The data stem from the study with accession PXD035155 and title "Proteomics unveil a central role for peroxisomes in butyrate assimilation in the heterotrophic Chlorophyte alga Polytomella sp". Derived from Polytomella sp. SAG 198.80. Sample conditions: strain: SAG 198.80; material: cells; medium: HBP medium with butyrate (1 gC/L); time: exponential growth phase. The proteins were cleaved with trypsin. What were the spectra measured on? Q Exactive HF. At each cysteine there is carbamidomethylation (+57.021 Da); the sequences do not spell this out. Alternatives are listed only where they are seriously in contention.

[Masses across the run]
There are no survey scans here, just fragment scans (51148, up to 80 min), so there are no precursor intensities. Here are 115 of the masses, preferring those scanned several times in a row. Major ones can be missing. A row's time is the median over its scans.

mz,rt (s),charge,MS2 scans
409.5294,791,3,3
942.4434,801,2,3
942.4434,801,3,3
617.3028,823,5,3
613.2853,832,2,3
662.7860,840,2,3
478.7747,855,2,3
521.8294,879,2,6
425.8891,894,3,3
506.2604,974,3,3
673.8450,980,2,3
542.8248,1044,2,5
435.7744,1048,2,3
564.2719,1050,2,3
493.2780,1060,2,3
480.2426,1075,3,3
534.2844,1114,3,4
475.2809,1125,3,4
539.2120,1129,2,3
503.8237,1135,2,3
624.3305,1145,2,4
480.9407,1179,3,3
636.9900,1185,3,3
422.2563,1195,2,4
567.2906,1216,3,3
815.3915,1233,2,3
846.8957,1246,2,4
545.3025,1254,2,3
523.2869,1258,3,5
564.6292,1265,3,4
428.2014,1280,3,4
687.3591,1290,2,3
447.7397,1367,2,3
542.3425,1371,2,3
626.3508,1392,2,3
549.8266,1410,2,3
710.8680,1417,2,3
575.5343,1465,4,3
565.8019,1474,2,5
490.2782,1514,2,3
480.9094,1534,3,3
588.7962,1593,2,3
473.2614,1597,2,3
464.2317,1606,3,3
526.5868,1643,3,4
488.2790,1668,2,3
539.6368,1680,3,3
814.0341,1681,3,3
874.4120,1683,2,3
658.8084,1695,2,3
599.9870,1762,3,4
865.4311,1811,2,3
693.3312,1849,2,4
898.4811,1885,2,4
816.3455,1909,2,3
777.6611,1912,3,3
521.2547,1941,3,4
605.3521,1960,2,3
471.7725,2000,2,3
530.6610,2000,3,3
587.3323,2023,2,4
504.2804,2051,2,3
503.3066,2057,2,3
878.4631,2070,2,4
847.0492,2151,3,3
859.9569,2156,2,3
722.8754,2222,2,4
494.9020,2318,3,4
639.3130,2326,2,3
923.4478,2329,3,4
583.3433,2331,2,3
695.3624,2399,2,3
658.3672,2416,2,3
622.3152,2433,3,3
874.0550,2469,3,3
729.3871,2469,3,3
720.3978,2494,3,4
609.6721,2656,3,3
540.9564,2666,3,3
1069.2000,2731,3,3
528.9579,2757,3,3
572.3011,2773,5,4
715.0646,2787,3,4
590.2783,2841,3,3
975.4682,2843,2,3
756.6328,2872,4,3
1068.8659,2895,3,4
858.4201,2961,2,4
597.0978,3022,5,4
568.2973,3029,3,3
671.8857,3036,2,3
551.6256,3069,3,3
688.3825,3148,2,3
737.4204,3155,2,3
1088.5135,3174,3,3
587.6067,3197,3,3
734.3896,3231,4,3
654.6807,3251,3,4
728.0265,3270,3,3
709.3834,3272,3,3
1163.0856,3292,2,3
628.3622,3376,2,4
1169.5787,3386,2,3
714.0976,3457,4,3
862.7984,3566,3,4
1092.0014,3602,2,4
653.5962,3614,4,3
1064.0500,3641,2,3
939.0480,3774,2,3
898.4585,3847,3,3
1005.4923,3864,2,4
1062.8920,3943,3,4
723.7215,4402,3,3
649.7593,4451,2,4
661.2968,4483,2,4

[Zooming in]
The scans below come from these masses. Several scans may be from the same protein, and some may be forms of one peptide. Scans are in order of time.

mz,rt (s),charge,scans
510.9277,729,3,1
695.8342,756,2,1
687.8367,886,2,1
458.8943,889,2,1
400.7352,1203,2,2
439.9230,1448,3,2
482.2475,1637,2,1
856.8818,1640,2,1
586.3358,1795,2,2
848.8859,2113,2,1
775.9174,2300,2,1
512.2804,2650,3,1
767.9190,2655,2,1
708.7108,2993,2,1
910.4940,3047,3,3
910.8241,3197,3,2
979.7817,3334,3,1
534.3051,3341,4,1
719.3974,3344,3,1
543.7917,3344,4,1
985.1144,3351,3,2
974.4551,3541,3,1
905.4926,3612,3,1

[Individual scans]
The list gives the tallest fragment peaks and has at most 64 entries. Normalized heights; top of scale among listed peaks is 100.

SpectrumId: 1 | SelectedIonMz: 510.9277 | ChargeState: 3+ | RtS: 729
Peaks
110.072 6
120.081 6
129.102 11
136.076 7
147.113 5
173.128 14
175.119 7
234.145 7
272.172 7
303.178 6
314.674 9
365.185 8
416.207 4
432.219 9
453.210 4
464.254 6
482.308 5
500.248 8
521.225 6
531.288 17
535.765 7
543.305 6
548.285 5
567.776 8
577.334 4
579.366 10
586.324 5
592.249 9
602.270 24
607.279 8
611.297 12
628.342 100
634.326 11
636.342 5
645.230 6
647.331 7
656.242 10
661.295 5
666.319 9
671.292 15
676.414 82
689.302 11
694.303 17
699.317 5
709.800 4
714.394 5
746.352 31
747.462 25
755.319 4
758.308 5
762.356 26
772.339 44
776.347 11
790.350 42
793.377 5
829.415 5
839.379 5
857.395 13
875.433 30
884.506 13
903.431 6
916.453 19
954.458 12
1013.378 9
Fragment assignments:
| m/z | ion |
|---|---|
| 628.342 | y(5) |
| 772.339 | b(7)-H2O |
| 790.350 | b(7) |
| 875.433 | a(8) |
| 762.356 | a(7) |
| 602.270 | b(5) |
| 531.288 | y(4) |
| 671.292 | b(6)-H2O |
| 689.302 | b(6) |
| 432.219 | y(3) |
| 314.674 | y(5) 2+ |
| 175.119 | y(1) |
| 903.431 | b(8) |
| 303.178 | y(2) |
| 416.207 | b(3) |
Rank 1: RMQADSTLPVEQR (confidence 0.99)

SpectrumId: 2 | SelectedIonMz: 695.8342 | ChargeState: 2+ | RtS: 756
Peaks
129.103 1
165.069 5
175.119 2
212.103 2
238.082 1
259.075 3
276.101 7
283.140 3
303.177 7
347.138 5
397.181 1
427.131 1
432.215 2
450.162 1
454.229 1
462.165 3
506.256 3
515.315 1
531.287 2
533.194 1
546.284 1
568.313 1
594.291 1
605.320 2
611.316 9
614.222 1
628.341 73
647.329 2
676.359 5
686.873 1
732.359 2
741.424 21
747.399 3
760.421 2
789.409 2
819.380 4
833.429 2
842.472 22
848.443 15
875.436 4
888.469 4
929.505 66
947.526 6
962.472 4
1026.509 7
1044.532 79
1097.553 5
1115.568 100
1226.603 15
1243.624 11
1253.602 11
Compared with scan 1, the neutral mass is about 140.11 Da lighter. Shared peaks include that scan's y(1), y(2), y(3), y(4) and y(5). Shifted by that mass: scan 1's b(3) to 276.101 (b(2) here), b(5) to 462.165 (b(4) here).
Fragment assignments:
| m/z | ion |
|---|---|
| 1115.568 | y(10) |
| 1044.532 | y(9) |
| 628.341 | y(5) |
| 929.505 | y(8) |
| 842.472 | y(7) |
| 741.424 | y(6) |
| 1226.603 | y(11)-NH3 |
| 1243.624 | y(11) |
| 611.316 | y(5)-NH3 |
| 303.177 | y(2) |
| 276.101 | b(2) |
| 347.138 | b(3) |
| 1097.553 | y(10)-H2O |
| 462.165 | b(4) |
| 259.075 | b(2)-NH3 |
| 283.140 | b(3)-CH4SO |
| 432.215 | y(3) |
| 175.119 | y(1) |
| 212.103 | b(2)-CH4SO |
| 531.287 | y(4) |
| 454.229 | PVEQ internal |
Rank 1: M(ox)QADSTLPVEQR (confidence 0.99)

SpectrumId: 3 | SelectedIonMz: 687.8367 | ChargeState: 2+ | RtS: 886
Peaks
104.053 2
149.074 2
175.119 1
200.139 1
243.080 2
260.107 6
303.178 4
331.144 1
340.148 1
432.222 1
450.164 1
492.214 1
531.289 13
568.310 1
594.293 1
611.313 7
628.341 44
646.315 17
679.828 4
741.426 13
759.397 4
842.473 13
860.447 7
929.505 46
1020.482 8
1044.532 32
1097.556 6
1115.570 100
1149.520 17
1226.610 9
Compared with scan 2, this peptide measures about 16.00 Da lighter. Recurring here: scan 2's y(3), y(4), y(5), y(6), y(7), y(8), y(9) and y(10). Moved by the same mass: that scan's b(2) to 260.107, b(3) to 331.144.
Fragment assignments:
| m/z | ion |
|---|---|
| 1115.570 | y(10) |
| 929.505 | y(8) |
| 628.341 | y(5) |
| 1044.532 | y(9) |
| 741.426 | y(6) |
| 842.473 | y(7) |
| 531.289 | y(4) |
| 1226.610 | y(11)-NH3 |
| 611.313 | y(5)-NH3 |
| 260.107 | b(2) |
| 1097.556 | y(10)-H2O |
| 303.178 | y(2) |
| 104.053 | imm M |
| 243.080 | b(2)-NH3 |
| 175.119 | y(1) |
| 331.144 | b(3) |
| 432.222 | y(3) |
Rank 1: MQADSTLPVEQR (confidence 0.99)

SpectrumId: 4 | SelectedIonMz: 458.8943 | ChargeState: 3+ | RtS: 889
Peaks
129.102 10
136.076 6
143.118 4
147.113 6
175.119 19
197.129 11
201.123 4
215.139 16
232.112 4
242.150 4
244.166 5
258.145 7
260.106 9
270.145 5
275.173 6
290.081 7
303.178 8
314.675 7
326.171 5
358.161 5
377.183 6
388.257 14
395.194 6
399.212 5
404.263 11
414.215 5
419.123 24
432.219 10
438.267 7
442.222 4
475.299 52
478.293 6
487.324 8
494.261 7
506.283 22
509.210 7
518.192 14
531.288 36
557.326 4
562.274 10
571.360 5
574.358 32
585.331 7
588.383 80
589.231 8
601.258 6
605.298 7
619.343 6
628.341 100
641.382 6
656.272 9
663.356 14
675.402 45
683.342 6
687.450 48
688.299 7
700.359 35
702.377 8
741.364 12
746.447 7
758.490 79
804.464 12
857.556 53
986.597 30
Same neutral mass as scan 3, at another charge and at about the same time. Shared peaks include that scan's b(2), y(1), y(2), y(3), y(4) and y(5).
Fragment assignments:
| m/z | ion |
|---|---|
| 628.341 | y(5) |
| 531.288 | y(4) |
| 175.119 | y(1) |
| 432.219 | y(3) |
| 260.106 | b(2) |
| 303.178 | y(2) |
| 314.675 | y(5) 2+ |
| 232.112 | a(2) |
Rank 1: MQADSTLPVEQR (confidence 0.99)
Another precursor seems to contribute: VCEEVAVIATKR (3+, m/z 458.92): y(3) 404.263, y(4) 475.299, b(4) 518.192, y(5) 588.383, y(6) 687.450, b(6) 688.299, y(7) 758.490, y(8) 857.556, y(9) 986.597

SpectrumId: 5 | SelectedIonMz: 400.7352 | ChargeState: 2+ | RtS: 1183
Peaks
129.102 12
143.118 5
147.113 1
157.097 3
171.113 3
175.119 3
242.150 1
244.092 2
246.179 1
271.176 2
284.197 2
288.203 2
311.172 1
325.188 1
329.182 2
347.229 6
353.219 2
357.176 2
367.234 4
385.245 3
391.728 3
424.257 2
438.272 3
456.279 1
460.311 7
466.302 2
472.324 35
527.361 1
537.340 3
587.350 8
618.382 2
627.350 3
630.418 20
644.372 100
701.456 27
Fragment assignments:
| m/z | ion |
|---|---|
| 644.372 | y(6) |
| 472.324 | y(4) |
| 129.102 | a(2) |
| 587.350 | y(5) |
| 391.728 | prec-H2O 2+ |
| 627.350 | y(6)-NH3 |
| 157.097 | b(2) |
| 175.119 | y(1) |
| 271.176 | y(2)-NH3 |
| 244.092 | GDA internal |
| 357.176 | GDAL internal |
| 288.203 | y(2) |
Rank 1: GVGDALLR (confidence 0.90)
Another precursor seems to contribute: VAGILTVK (2+, m/z 400.77): y(1) 147.113, b(2) 171.113, y(2) 246.179, y(3) 347.229, y(4) 460.311, y(6) 630.418, y(7) 701.456

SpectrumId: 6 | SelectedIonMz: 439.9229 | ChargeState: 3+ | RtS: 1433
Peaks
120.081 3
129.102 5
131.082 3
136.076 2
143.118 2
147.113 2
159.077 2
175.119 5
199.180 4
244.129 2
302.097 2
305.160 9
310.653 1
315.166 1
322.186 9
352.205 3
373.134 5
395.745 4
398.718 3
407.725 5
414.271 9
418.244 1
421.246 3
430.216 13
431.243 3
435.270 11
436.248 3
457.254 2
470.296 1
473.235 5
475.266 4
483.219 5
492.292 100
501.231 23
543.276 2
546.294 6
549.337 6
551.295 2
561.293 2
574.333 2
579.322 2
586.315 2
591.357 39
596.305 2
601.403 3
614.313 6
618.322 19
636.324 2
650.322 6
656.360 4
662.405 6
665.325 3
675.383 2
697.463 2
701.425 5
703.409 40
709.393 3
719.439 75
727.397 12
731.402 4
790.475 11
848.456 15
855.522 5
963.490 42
Fragment assignments:
| m/z | ion |
|---|---|
| 492.292 | y(4) |
| 963.490 | y(9) |
| 591.357 | y(5) |
| 848.456 | y(8) |
| 727.397 | b(7) |
| 435.270 | y(3) |
| 322.186 | y(2) |
| 305.160 | y(2)-NH3 |
| 546.294 | y(10) 2+ |
| 175.119 | y(1) |
| 373.134 | DEGA internal |
| 475.266 | y(4)-NH3 |
| 656.360 | b(6) |
| 199.180 | a(2) |
| 120.081 | imm F |
| 709.393 | b(7)-H2O |
| 574.333 | y(5)-NH3 |
| 302.097 | DEG internal |
| 244.129 | KD internal |
| 470.296 | b(4) |
| 418.244 | y(3)-NH3 |
Rank 1: IIKDEGAVGLFR (confidence 0.99)

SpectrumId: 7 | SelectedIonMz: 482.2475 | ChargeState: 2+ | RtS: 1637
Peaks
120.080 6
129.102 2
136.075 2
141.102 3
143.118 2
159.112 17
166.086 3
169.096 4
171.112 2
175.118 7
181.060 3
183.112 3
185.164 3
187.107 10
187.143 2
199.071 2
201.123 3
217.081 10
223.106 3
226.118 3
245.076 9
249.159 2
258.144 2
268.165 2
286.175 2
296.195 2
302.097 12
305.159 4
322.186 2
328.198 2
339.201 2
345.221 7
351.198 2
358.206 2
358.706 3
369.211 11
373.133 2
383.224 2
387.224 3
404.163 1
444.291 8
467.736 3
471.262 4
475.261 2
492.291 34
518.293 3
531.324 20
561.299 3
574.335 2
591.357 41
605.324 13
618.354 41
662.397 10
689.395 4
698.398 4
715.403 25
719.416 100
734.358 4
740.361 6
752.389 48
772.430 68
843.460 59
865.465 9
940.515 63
Against scan 6, this peptide measures about 354.27 Da lighter. Recurring here: that scan's y(1), y(2), y(4) and y(5). Shifted by that mass: scan 6's b(6) to 302.097 (b(3) here), b(7) to 373.133 (b(4) here).
Fragment assignments:
| m/z | ion |
|---|---|
| 719.416 | y(7) |
| 591.357 | y(5) |
| 492.291 | y(4) |
| 302.097 | b(3) |
| 662.397 | y(6) |
| 217.081 | a(2) |
| 245.076 | b(2) |
| 175.118 | y(1) |
| 120.080 | imm F |
| 305.159 | y(2)-NH3 |
| 373.133 | b(4) |
| 574.335 | y(5)-NH3 |
| 322.186 | y(2) |
| 475.261 | y(4)-NH3 |
Rank 1: DEGAVGLFR (confidence 0.99)

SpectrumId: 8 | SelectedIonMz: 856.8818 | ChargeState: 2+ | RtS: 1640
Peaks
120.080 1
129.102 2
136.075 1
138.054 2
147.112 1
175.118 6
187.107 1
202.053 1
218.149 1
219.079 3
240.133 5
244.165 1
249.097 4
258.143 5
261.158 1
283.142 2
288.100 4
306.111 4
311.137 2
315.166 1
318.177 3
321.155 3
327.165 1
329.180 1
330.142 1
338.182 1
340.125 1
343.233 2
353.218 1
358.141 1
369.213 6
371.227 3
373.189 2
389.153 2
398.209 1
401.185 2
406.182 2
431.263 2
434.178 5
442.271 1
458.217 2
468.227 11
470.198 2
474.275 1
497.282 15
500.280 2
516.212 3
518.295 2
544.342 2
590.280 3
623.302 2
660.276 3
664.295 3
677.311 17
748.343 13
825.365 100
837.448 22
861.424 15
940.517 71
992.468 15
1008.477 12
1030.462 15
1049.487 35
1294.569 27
Fragment assignments:
| m/z | ion |
|---|---|
| 1049.487 | y(10) |
| 1294.569 | y(12) |
| 677.311 | y(6) |
| 992.468 | y(9) |
| 861.424 | y(8) |
| 748.343 | y(7) |
| 306.111 | b(3) |
| 288.100 | b(3)-H2O |
| 516.212 | b(5)-NH3 |
| 660.276 | y(6)-NH3 |
| 219.079 | b(2) |
| 590.280 | y(5) |
| 401.185 | b(4)-H2O |
| 129.102 | y(1)-H2O |
| 458.217 | y(4)-H2O |
| 373.189 | GMLA internal |
| 329.180 | y(3)-H2O |
| 218.149 | y(2) |
| 315.166 | SLN internal |
| 147.112 | y(1) |
Rank 1: AM(ox)SLNMGMLASNEEAK (confidence 0.99)

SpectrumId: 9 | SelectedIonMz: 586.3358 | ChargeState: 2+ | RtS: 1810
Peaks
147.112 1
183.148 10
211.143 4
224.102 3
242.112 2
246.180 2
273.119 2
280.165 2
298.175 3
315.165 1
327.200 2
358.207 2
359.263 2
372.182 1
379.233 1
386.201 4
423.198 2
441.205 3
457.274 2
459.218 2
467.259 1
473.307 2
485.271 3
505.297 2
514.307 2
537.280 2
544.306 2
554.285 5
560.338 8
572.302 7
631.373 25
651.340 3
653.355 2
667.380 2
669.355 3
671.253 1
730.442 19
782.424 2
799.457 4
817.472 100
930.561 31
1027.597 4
Fragment assignments:
| m/z | ion |
|---|---|
| 817.472 | y(8) |
| 930.561 | y(9) |
| 631.373 | y(6) |
| 730.442 | y(7) |
| 183.148 | PL-CO internal |
| 560.338 | y(5) |
| 799.457 | y(8)-H2O |
| 1027.597 | y(10) |
| 386.201 | ASNI internal |
| 211.143 | PL internal |
| 298.175 | SPL internal |
| 224.102 | b(3)-H2O |
| 246.180 | y(2) |
| 280.165 | SPL-H2O internal |
| 473.307 | y(4) |
| 359.263 | y(3) |
| 514.307 | y(10) 2+ |
| 273.119 | ASN internal |
| 505.297 | y(10)-H2O 2+ |
| 242.112 | b(3) |
| 327.200 | NIV internal |
| 457.274 | y(9)-NH3 2+ |
| 315.165 | SNI internal |
| 147.112 | y(1) |
Rank 1: GSPLSVASNIVK (confidence 0.99)

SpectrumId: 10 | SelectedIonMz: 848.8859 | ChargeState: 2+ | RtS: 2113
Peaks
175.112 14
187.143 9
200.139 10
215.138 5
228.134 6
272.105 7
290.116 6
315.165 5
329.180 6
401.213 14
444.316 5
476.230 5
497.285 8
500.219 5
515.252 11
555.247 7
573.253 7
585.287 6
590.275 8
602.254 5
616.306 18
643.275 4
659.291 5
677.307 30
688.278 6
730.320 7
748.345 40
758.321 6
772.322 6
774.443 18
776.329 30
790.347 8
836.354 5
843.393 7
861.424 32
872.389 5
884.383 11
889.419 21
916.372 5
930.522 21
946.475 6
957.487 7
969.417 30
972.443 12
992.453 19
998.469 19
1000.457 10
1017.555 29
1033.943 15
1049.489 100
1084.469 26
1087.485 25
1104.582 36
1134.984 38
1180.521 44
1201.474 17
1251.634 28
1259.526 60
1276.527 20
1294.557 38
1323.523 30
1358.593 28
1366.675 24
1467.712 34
Compared with scan 8, the neutral mass is about 15.99 Da lighter. Shared peaks include scan 8's y(5), y(6), y(7), y(8), y(9), y(10) and y(12). Shifted by that mass: that scan's b(3) to 290.116.
Fragment assignments:
| m/z | ion |
|---|---|
| 1049.489 | y(10) |
| 1180.521 | y(11) |
| 748.345 | y(7) |
| 1294.557 | y(12) |
| 861.424 | y(8) |
| 677.307 | y(6) |
| 992.453 | y(9) |
| 200.139 | y(2)-H2O |
| 590.275 | y(5) |
| 272.105 | b(3)-H2O |
| 573.253 | y(5)-NH3 |
| 290.116 | b(3) |
| 329.180 | y(3)-H2O |
| 688.278 | b(7)-NH3 |
| 500.219 | b(5)-NH3 |
| 476.230 | y(4) |
| 659.291 | y(6)-H2O |
| 836.354 | b(8) |
| 315.165 | SLN internal |
Rank 1: AMSLNMGMLASNEEAK (confidence 0.99)

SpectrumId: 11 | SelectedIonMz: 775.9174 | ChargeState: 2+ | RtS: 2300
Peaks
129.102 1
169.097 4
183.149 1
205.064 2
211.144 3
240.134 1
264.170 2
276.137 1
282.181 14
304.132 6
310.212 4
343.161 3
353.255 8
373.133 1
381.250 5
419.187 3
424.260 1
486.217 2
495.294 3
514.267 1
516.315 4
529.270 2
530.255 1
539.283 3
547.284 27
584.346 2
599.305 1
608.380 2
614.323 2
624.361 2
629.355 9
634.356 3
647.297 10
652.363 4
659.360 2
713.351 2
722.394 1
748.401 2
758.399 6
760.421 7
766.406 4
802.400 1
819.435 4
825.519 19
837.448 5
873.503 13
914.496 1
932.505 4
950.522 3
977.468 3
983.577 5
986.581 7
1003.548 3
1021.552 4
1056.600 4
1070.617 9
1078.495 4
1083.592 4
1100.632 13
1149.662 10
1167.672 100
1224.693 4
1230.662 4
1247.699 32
Fragment assignments:
| m/z | ion |
|---|---|
| 1247.699 | y(10) |
| 873.503 | y(7) |
| 1100.632 | y(9) |
| 629.355 | y(5)-NH3 |
| 986.581 | y(8) |
| 760.421 | y(6) |
| 304.132 | b(3) |
| 1230.662 | y(10)-NH3 |
| 486.217 | INEE internal |
| 205.064 | b(2) |
| 240.134 | b(3)-CH4SO |
| 129.102 | y(1)-H2O |
| 276.137 | a(3) |
| 373.133 | NEE internal |
Rank 1: M(ox)GVFNIINEELKK (confidence 0.99)
Another precursor seems to contribute: APLVPSGTPVINALAK (2+, m/z 774.46): b(2) 169.097, b(3) 282.181, b(4) 381.250, y(5) 516.315, y(8) 825.519, y(11) 1070.617, y(12) 1167.672

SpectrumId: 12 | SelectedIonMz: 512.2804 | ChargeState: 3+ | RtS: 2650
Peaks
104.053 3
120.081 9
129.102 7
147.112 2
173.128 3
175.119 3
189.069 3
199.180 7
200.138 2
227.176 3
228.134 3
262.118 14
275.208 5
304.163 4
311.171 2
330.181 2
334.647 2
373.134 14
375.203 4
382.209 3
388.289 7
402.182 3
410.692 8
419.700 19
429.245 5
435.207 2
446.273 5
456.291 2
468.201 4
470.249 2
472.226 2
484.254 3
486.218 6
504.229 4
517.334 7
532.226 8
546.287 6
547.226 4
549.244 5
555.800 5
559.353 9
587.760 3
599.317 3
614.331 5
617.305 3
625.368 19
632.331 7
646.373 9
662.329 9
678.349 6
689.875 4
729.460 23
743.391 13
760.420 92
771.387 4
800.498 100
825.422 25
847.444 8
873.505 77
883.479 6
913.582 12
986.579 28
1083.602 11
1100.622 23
Relative to scan 11, this peptide measures about 16.00 Da lighter. Recurring here: scan 11's y(6), y(7), y(8) and y(9). Moved by the same mass: scan 11's b(2) to 189.069.
Fragment assignments:
| m/z | ion |
|---|---|
| 760.420 | y(6) |
| 873.505 | y(7) |
| 986.579 | y(8) |
| 1100.622 | y(9) |
| 373.134 | NEE internal |
| 262.118 | FN internal |
| 743.391 | y(6)-NH3 |
| 1083.602 | y(9)-NH3 |
| 646.373 | y(5) |
| 662.329 | b(6) |
| 120.081 | imm F |
| 532.226 | b(5)-NH3 |
| 129.102 | y(1)-H2O |
| 199.180 | II-CO internal |
| 517.334 | y(4) |
| 388.289 | y(3) |
| 486.218 | INEE internal |
| 275.208 | y(2) |
| 549.244 | b(5) |
| 375.203 | FNI internal |
| 304.163 | GVF internal |
| 227.176 | II internal |
| 189.069 | b(2) |
| 104.053 | imm M |
| 228.134 | NI internal |
| 147.112 | y(1) |
| 200.138 | NI-CO internal |
| 435.207 | b(4) |
Rank 1: MGVFNIINEELKK (confidence 0.99)

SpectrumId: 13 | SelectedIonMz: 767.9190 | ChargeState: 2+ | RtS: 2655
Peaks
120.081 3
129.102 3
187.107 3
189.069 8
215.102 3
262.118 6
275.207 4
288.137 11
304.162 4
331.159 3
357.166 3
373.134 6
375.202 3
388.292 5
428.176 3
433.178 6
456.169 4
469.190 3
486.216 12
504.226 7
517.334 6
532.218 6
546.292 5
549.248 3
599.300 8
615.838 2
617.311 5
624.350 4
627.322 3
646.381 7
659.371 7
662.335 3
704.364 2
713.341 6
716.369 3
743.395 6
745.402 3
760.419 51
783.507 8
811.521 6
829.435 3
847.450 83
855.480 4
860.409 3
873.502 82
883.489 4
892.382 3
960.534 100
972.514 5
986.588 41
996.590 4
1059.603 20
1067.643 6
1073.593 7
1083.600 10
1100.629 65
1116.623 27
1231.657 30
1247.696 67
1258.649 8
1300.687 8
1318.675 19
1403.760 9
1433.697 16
Same neutral mass as scan 12, in a different charge state and at about the same time. Shared peaks include that scan's y(2), y(3), y(4), y(5), y(6), y(7), y(8) and y(9).
Fragment assignments:
| m/z | ion |
|---|---|
| 873.502 | y(7) |
| 1247.696 | y(10) |
| 1100.629 | y(9) |
| 760.419 | y(6) |
| 986.588 | y(8) |
| 486.216 | INEE internal |
| 288.137 | b(3) |
| 1083.600 | y(9)-NH3 |
| 189.069 | b(2) |
| 646.381 | y(5) |
| 262.118 | FN internal |
| 532.218 | b(5)-NH3 |
| 743.395 | y(6)-NH3 |
| 517.334 | y(4) |
| 373.134 | NEE internal |
| 388.292 | y(3) |
| 624.350 | y(10) 2+ |
| 275.207 | y(2) |
| 662.335 | b(6) |
| 120.081 | imm F |
| 129.102 | y(1)-H2O |
| 549.248 | b(5) |
| 375.202 | FNI internal |
| 615.838 | y(10)-NH3 2+ |
Rank 1: MGVFNIINEELKK (confidence 0.99)

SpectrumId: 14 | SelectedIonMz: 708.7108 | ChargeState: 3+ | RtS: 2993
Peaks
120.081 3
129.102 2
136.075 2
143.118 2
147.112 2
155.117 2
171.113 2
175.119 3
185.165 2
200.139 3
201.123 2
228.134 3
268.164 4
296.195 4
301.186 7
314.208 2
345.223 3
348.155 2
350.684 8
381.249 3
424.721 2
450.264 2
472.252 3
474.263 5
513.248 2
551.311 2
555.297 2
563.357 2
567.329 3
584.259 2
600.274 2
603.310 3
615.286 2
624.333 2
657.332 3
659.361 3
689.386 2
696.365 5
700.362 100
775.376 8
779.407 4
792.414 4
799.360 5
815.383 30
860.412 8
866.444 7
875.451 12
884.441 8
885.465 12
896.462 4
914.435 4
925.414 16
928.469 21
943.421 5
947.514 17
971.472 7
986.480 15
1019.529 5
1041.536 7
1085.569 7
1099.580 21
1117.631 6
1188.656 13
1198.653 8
Fragment assignments:
| m/z | ion |
|---|---|
| 1099.580 | y(10) |
| 885.465 | y(17) 2+ |
| 884.441 | y(8) |
| 1198.653 | y(11) |
| 971.472 | y(9) |
| 866.444 | y(8)-H2O |
| 792.414 | y(15) 2+ |
| 120.081 | imm F |
| 147.112 | y(1) |
| 129.102 | y(1)-H2O |
| 136.075 | imm Y |
| 551.311 | y(5) |
Rank 1: GSPLSVASNIVKSEGFGALYK (confidence 0.90)

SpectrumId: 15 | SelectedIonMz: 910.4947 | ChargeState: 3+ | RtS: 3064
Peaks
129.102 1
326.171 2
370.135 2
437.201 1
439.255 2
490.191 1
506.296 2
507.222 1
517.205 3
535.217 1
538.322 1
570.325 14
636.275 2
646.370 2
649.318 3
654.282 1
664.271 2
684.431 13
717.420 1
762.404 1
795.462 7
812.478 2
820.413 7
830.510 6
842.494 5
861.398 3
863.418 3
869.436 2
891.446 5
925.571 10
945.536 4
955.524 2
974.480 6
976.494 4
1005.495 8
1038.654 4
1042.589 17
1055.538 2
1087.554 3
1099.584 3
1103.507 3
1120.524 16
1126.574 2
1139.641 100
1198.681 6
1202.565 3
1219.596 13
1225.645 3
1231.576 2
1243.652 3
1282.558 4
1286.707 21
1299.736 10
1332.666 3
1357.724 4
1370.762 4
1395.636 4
Fragment assignments:
| m/z | ion |
|---|---|
| 684.431 | y(6) |
| 1299.736 | y(11) |
| 925.571 | y(8) |
| 795.462 | y(7)-NH3 |
| 1198.681 | y(10) |
| 1370.762 | y(12) |
| 1038.654 | y(9) |
| 1099.584 | b(12) |
| 812.478 | y(7) |
| 955.524 | b(10) |
| 129.102 | y(1)-H2O |
Rank 1: AAKPFVNGGLSGM(ox)LATCIIQPIDLVK (confidence 0.90)

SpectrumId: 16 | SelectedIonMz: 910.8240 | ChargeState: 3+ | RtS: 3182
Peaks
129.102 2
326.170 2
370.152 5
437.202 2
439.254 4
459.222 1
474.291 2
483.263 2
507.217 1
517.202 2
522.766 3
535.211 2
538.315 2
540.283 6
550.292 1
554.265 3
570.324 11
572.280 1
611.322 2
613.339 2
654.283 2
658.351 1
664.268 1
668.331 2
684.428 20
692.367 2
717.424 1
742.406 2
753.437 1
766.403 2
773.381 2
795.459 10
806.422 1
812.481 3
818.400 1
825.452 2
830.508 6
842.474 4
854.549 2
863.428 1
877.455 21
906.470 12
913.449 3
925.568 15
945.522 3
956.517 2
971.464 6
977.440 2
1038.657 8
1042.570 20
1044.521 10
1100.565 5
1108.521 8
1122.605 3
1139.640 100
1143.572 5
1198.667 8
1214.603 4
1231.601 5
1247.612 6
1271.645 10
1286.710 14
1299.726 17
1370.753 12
Relative to scan 15, this peptide measures about 0.99 Da heavier. Shared peaks include scan 15's y(6), y(7), y(8), y(9), y(10), y(11) and y(12). Shifted by that mass: that scan's b(10) to 956.517, b(12) to 1100.565.
Fragment assignments:
| m/z | ion |
|---|---|
| 684.428 | y(6) |
| 1299.726 | y(11) |
| 925.568 | y(8) |
| 1370.753 | y(12) |
| 795.459 | y(7)-NH3 |
| 1198.667 | y(10) |
| 1038.657 | y(9) |
| 1247.612 | b(13) |
| 1100.565 | b(12) |
| 439.254 | PIDL internal |
| 812.481 | y(7) |
| 956.517 | b(10) |
| 474.291 | y(4) |
| 326.170 | PID internal |
| 129.102 | y(1)-H2O |
| 459.222 | PFVN(deam) internal |
Rank 1: AAKPFVN(deam)GGLSGM(ox)LATCIIQPIDLVK (confidence 0.80)

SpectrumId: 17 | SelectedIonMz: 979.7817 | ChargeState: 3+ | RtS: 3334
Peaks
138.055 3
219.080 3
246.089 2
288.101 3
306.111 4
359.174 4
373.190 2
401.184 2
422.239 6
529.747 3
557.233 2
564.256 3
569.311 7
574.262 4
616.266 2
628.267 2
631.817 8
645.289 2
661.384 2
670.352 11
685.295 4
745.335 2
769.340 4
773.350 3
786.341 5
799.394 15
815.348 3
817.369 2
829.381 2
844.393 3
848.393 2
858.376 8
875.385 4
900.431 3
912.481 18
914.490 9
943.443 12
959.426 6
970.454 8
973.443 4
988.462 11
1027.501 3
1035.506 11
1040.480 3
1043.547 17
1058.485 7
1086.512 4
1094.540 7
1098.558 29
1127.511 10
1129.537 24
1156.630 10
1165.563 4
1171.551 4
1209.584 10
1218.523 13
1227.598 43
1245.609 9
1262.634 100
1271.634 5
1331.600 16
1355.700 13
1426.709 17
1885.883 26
Fragment assignments:
| m/z | ion |
|---|---|
| 1227.598 | y(10) |
| 1098.558 | y(9) |
| 1885.883 | y(16) |
| 1129.537 | y(20) 2+ |
| 912.481 | y(8) |
| 1426.709 | y(12) |
| 799.394 | y(7) |
| 1355.700 | y(11) |
| 943.443 | y(16) 2+ |
| 1035.506 | y(18) 2+ |
| 670.352 | y(6) |
| 1209.584 | y(10)-H2O |
| 970.454 | y(17)-NH3 2+ |
| 569.311 | y(5) |
| 422.239 | y(4) |
| 306.111 | b(3) |
| 288.101 | b(3)-H2O |
| 219.080 | b(2) |
| 401.184 | b(4)-H2O |
| 373.190 | GMLA internal |
Rank 1: AM(ox)SLNM(ox)GMLASNEEAKEWIETFGFAK (confidence 0.95)

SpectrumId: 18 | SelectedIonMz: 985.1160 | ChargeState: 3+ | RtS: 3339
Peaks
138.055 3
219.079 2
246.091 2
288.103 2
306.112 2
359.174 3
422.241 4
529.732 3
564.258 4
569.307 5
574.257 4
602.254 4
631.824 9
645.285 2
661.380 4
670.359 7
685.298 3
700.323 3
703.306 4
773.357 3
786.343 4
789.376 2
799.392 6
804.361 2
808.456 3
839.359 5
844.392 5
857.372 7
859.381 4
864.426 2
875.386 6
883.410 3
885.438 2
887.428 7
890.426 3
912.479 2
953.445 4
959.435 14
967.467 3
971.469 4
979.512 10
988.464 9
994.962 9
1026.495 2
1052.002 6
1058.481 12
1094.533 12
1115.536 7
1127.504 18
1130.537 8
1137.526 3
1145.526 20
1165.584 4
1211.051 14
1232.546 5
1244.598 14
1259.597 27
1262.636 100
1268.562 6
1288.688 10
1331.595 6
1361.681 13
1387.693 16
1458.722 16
Against scan 17, this peptide measures about 16.00 Da heavier. Recurring here: that scan's b(2), b(3), y(4), y(5), y(6), y(7) and y(8).
Fragment assignments:
| m/z | ion |
|---|---|
| 1259.597 | y(10) |
| 1145.526 | y(20) 2+ |
| 1387.693 | y(11) |
| 1458.722 | y(12) |
| 959.435 | y(16) 2+ |
| 1211.051 | y(21) 2+ |
| 994.962 | y(17) 2+ |
| 1130.537 | y(9) |
| 670.359 | y(6) |
| 799.392 | y(7) |
| 839.359 | b(16)-NH3 2+ |
| 569.307 | y(5) |
| 422.241 | y(4) |
| 359.174 | LNM internal |
| 883.410 | y(23) 3+ |
| 219.079 | b(2) |
| 306.112 | b(3) |
| 288.103 | b(3)-H2O |
| 912.479 | y(8) |
Rank 1: AM(ox)SLNMGMLASNEEAKEW(diox)IETFGFAK (confidence 0.90)

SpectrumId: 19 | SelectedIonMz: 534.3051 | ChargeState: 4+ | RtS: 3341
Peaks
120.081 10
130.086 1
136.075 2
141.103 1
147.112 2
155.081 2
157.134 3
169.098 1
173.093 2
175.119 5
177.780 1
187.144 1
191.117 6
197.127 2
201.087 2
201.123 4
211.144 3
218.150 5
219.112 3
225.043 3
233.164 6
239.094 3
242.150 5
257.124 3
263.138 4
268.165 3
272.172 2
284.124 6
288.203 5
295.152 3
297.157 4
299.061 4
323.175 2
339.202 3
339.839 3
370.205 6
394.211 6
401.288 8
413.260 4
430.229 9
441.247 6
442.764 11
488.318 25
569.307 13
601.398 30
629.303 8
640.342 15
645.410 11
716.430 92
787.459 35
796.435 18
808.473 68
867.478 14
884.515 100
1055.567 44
Fragment assignments:
| m/z | ion |
|---|---|
| 884.515 | y(8) |
| 716.430 | y(6) |
| 1055.567 | y(10) |
| 787.459 | y(7) |
| 601.398 | y(5) |
| 488.318 | y(4) |
| 796.435 | b(11) |
| 640.342 | b(9) |
| 867.478 | b(12) |
| 569.307 | b(8) |
| 442.764 | y(8) 2+ |
| 401.288 | y(3) |
| 370.205 | b(5) |
| 284.124 | PAD internal |
| 441.247 | b(6) |
| 175.119 | y(1) |
| 242.150 | AGL internal |
| 288.203 | y(2) |
| 201.123 | LS internal |
| 257.124 | b(4) |
| 141.103 | PA-CO internal |
| 169.098 | PA internal |
Rank 1: AGAGLAAGAVGALVGNPADLSLIR (confidence 0.99)

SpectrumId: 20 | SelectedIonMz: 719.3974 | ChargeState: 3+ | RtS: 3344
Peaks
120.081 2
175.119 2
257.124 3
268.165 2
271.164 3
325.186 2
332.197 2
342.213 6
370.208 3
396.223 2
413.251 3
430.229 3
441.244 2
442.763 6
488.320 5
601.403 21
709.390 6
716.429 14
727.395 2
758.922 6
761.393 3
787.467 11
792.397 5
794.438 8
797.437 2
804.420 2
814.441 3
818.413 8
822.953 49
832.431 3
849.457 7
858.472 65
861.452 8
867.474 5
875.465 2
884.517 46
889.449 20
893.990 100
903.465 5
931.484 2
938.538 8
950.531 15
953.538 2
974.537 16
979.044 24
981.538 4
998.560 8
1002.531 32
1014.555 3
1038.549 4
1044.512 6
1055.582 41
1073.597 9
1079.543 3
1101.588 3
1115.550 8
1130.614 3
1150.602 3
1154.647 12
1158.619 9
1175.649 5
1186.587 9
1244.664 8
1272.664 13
Fragment assignments: nothing assigned
Rank 1: unassigned

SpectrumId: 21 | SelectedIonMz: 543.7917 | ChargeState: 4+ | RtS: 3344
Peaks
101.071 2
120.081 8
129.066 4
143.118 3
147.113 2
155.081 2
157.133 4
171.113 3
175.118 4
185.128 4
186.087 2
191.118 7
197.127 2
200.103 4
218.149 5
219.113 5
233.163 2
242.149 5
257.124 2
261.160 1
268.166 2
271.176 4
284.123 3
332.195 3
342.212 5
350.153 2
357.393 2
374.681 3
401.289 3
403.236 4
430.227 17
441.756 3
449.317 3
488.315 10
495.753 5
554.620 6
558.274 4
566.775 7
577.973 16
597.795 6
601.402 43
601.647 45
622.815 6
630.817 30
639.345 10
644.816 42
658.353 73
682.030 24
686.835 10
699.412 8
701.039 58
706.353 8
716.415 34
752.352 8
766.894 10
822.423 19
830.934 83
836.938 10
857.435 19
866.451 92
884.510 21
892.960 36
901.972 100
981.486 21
Fragment assignments:
| m/z | ion |
|---|---|
| 901.972 | y(19) 2+ |
| 866.451 | y(18) 2+ |
| 830.934 | y(17) 2+ |
| 601.402 | y(5) |
| 892.960 | y(19)-H2O 2+ |
| 822.423 | y(17)-NH3 2+ |
| 488.315 | y(4) |
| 242.149 | AGL internal |
| 185.128 | LA internal |
| 157.133 | LA-CO internal |
| 271.176 | y(2)-NH3 |
| 175.118 | y(1) |
| 129.066 | b(2) |
| 200.103 | b(3) |
| 401.289 | y(3) |
| 143.118 | GL-CO internal |
| 171.113 | GL internal |
| 186.087 | GAG internal |
| 257.124 | b(4) |
| 101.071 | a(2) |
Rank 1: AGAGLAAGAVGALVGNPADLSLIR plus a calcium ion in place of two protons (+37.947 Da), site not determined (confidence 0.40)

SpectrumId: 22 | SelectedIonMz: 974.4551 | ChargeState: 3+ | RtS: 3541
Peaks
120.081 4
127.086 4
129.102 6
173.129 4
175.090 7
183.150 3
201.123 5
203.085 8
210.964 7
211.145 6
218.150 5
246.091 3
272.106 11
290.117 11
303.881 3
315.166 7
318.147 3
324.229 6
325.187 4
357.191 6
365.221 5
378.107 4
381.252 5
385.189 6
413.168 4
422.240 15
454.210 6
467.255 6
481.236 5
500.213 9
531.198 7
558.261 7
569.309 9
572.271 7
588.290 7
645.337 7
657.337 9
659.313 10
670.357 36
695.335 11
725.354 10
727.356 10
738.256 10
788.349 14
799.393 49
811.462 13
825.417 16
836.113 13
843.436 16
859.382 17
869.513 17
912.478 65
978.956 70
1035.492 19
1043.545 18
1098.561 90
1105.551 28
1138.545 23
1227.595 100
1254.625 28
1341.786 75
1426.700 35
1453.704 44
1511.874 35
Fragment assignments:
| m/z | ion |
|---|---|
| 1227.595 | y(10) |
| 1098.561 | y(9) |
| 978.956 | y(17) 2+ |
| 912.478 | y(8) |
| 799.393 | y(7) |
| 670.357 | y(6) |
| 422.240 | y(4) |
| 290.117 | b(3) |
| 272.106 | b(3)-H2O |
| 500.213 | b(5)-NH3 |
| 569.309 | y(5) |
| 203.085 | b(2) |
| 175.090 | a(2) |
| 315.166 | SLN internal |
| 385.189 | b(4)-H2O |
| 129.102 | y(1)-H2O |
| 365.221 | y(3) |
| 201.123 | y(2)-NH3 |
| 218.150 | y(2) |
| 120.081 | imm F |
Rank 1: AMSLNM(ox)GMLASNEEAKEWIETFGFAK (confidence 0.50); else AMSLNMGM(ox)LASNEEAKEWIETFGFAK (confidence 0.50)
The fragments leave the site open.

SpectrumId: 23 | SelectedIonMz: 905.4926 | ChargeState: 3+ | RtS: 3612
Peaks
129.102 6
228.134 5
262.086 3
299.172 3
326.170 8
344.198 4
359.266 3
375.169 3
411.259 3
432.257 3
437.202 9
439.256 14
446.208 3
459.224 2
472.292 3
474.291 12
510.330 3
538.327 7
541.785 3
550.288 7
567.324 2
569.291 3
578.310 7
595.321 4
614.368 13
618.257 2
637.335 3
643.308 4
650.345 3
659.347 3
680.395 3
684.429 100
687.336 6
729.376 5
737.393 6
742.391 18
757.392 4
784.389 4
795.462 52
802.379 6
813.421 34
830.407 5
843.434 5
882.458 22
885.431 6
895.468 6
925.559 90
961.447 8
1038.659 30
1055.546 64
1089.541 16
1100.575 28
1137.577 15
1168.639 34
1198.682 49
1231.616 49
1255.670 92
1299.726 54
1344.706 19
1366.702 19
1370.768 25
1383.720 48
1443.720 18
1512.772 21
Against scan 15, the neutral mass is about 15.01 Da lighter. Recurring here: scan 15's y(6), y(8), y(9), y(10), y(11) and y(12).
Fragment assignments:
| m/z | ion |
|---|---|
| 684.429 | y(6) |
| 925.559 | y(8) |
| 1055.546 | b(21)-H2O 2+ |
| 1299.726 | y(11) |
| 795.462 | y(7)-NH3 |
| 1198.682 | y(10) |
| 1231.616 | b(13) |
| 1038.659 | y(9) |
| 1100.575 | b(12) |
| 1370.768 | y(12) |
| 1344.706 | b(14) |
| 439.256 | PIDL internal |
| 614.368 | b(6) |
| 474.291 | y(4) |
| 326.170 | PID internal |
| 538.327 | PIDLV internal |
| 895.468 | b(18) 2+ |
| 129.102 | y(1)-H2O |
| 228.134 | GGL internal |
| 843.434 | b(9) |
| 830.407 | b(17)-NH3 2+ |
| 344.198 | PFV internal |
| 541.785 | b(12)-H2O 2+ |
| 375.169 | TCI internal |
| 299.172 | b(6)-NH3 2+ |
| 359.266 | y(3) |
| 446.208 | LATC internal |
| 262.086 | TC internal |
| 472.292 | KPFV internal |
| 459.224 | PFVN(deam) internal |
Rank 1: AAKPFVN(deam)GGLSGMLATCIIQPIDLVK (confidence 0.85)

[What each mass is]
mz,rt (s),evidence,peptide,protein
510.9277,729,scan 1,RMQADSTLPVEQR,Uncharacterized protein (A0A6U0UXS4)
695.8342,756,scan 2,M(ox)QADSTLPVEQR,Uncharacterized protein (A0A6U0UXS4)
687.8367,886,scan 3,MQADSTLPVEQR,Uncharacterized protein (A0A6U0UXS4)
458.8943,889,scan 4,MQADSTLPVEQR,Uncharacterized protein (A0A6U0UXS4)
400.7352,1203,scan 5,GVGDALLR,Uncharacterized protein (A0A6U0UXS4)
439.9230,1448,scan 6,IIKDEGAVGLFR,Uncharacterized protein (A0A6U0UXS4)
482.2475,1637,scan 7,DEGAVGLFR,Uncharacterized protein (A0A6U0UXS4)
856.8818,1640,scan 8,AM(ox)SLNMGMLASNEEAK,Uncharacterized protein (A0A6U0UXS4)
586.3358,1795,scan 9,GSPLSVASNIVK,Uncharacterized protein (A0A6U0UXS4)
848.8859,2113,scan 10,AMSLNMGMLASNEEAK,Uncharacterized protein (A0A6U0UXS4)
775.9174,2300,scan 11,M(ox)GVFNIINEELKK,Uncharacterized protein (A0A6U0UXS4)
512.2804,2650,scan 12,MGVFNIINEELKK,Uncharacterized protein (A0A6U0UXS4)
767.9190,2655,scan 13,MGVFNIINEELKK,Uncharacterized protein (A0A6U0UXS4)
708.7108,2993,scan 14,GSPLSVASNIVKSEGFGALYK,Uncharacterized protein (A0A6U0UXS4)
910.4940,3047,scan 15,AAKPFVNGGLSGM(ox)LATCIIQPIDLVK,Uncharacterized protein (A0A6U0UXS4)
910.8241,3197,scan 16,AAKPFVN(deam)GGLSGM(ox)LATCIIQPIDLVK (uncertain),"Uncharacterized protein (A0A6U0UXS4), if the peptide is right"
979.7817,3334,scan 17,AM(ox)SLNM(ox)GMLASNEEAKEWIETFGFAK,Uncharacterized protein (A0A6U0UXS4)
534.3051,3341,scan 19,AGAGLAAGAVGALVGNPADLSLIR,Uncharacterized protein (A0A6U0UXS4)
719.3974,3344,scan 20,unassigned,-
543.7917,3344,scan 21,"AGAGLAAGAVGALVGNPADLSLIR plus a calcium ion in place of two protons (+37.947 Da), site not determined (only a guess)","Uncharacterized protein (A0A6U0UXS4), if the peptide is right"
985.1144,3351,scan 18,AM(ox)SLNMGMLASNEEAKEW(diox)IETFGFAK,Uncharacterized protein (A0A6U0UXS4)
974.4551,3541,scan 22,AMSLNM(ox)GMLASNEEAKEWIETFGFAK (site uncertain),Uncharacterized protein (A0A6U0UXS4)
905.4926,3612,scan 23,AAKPFVN(deam)GGLSGMLATCIIQPIDLVK,Uncharacterized protein (A0A6U0UXS4)

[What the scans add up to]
- Scans 1, 2, 3, 4, 5, 6, 7, 8, 9, 10, 11, 12, 13, 14, 15, 17, 18, 19, 22 and 23: 12 peptides of Uncharacterized protein (PPAR00522_LOCUS8147, A0A6U0UXS4, Polytomella parva). These scans cover residues 13-38, 47-67, 84-96, 109-144, 149-168 and 177-202 of its 299 residues. Scans 16 and 21 may belong here too.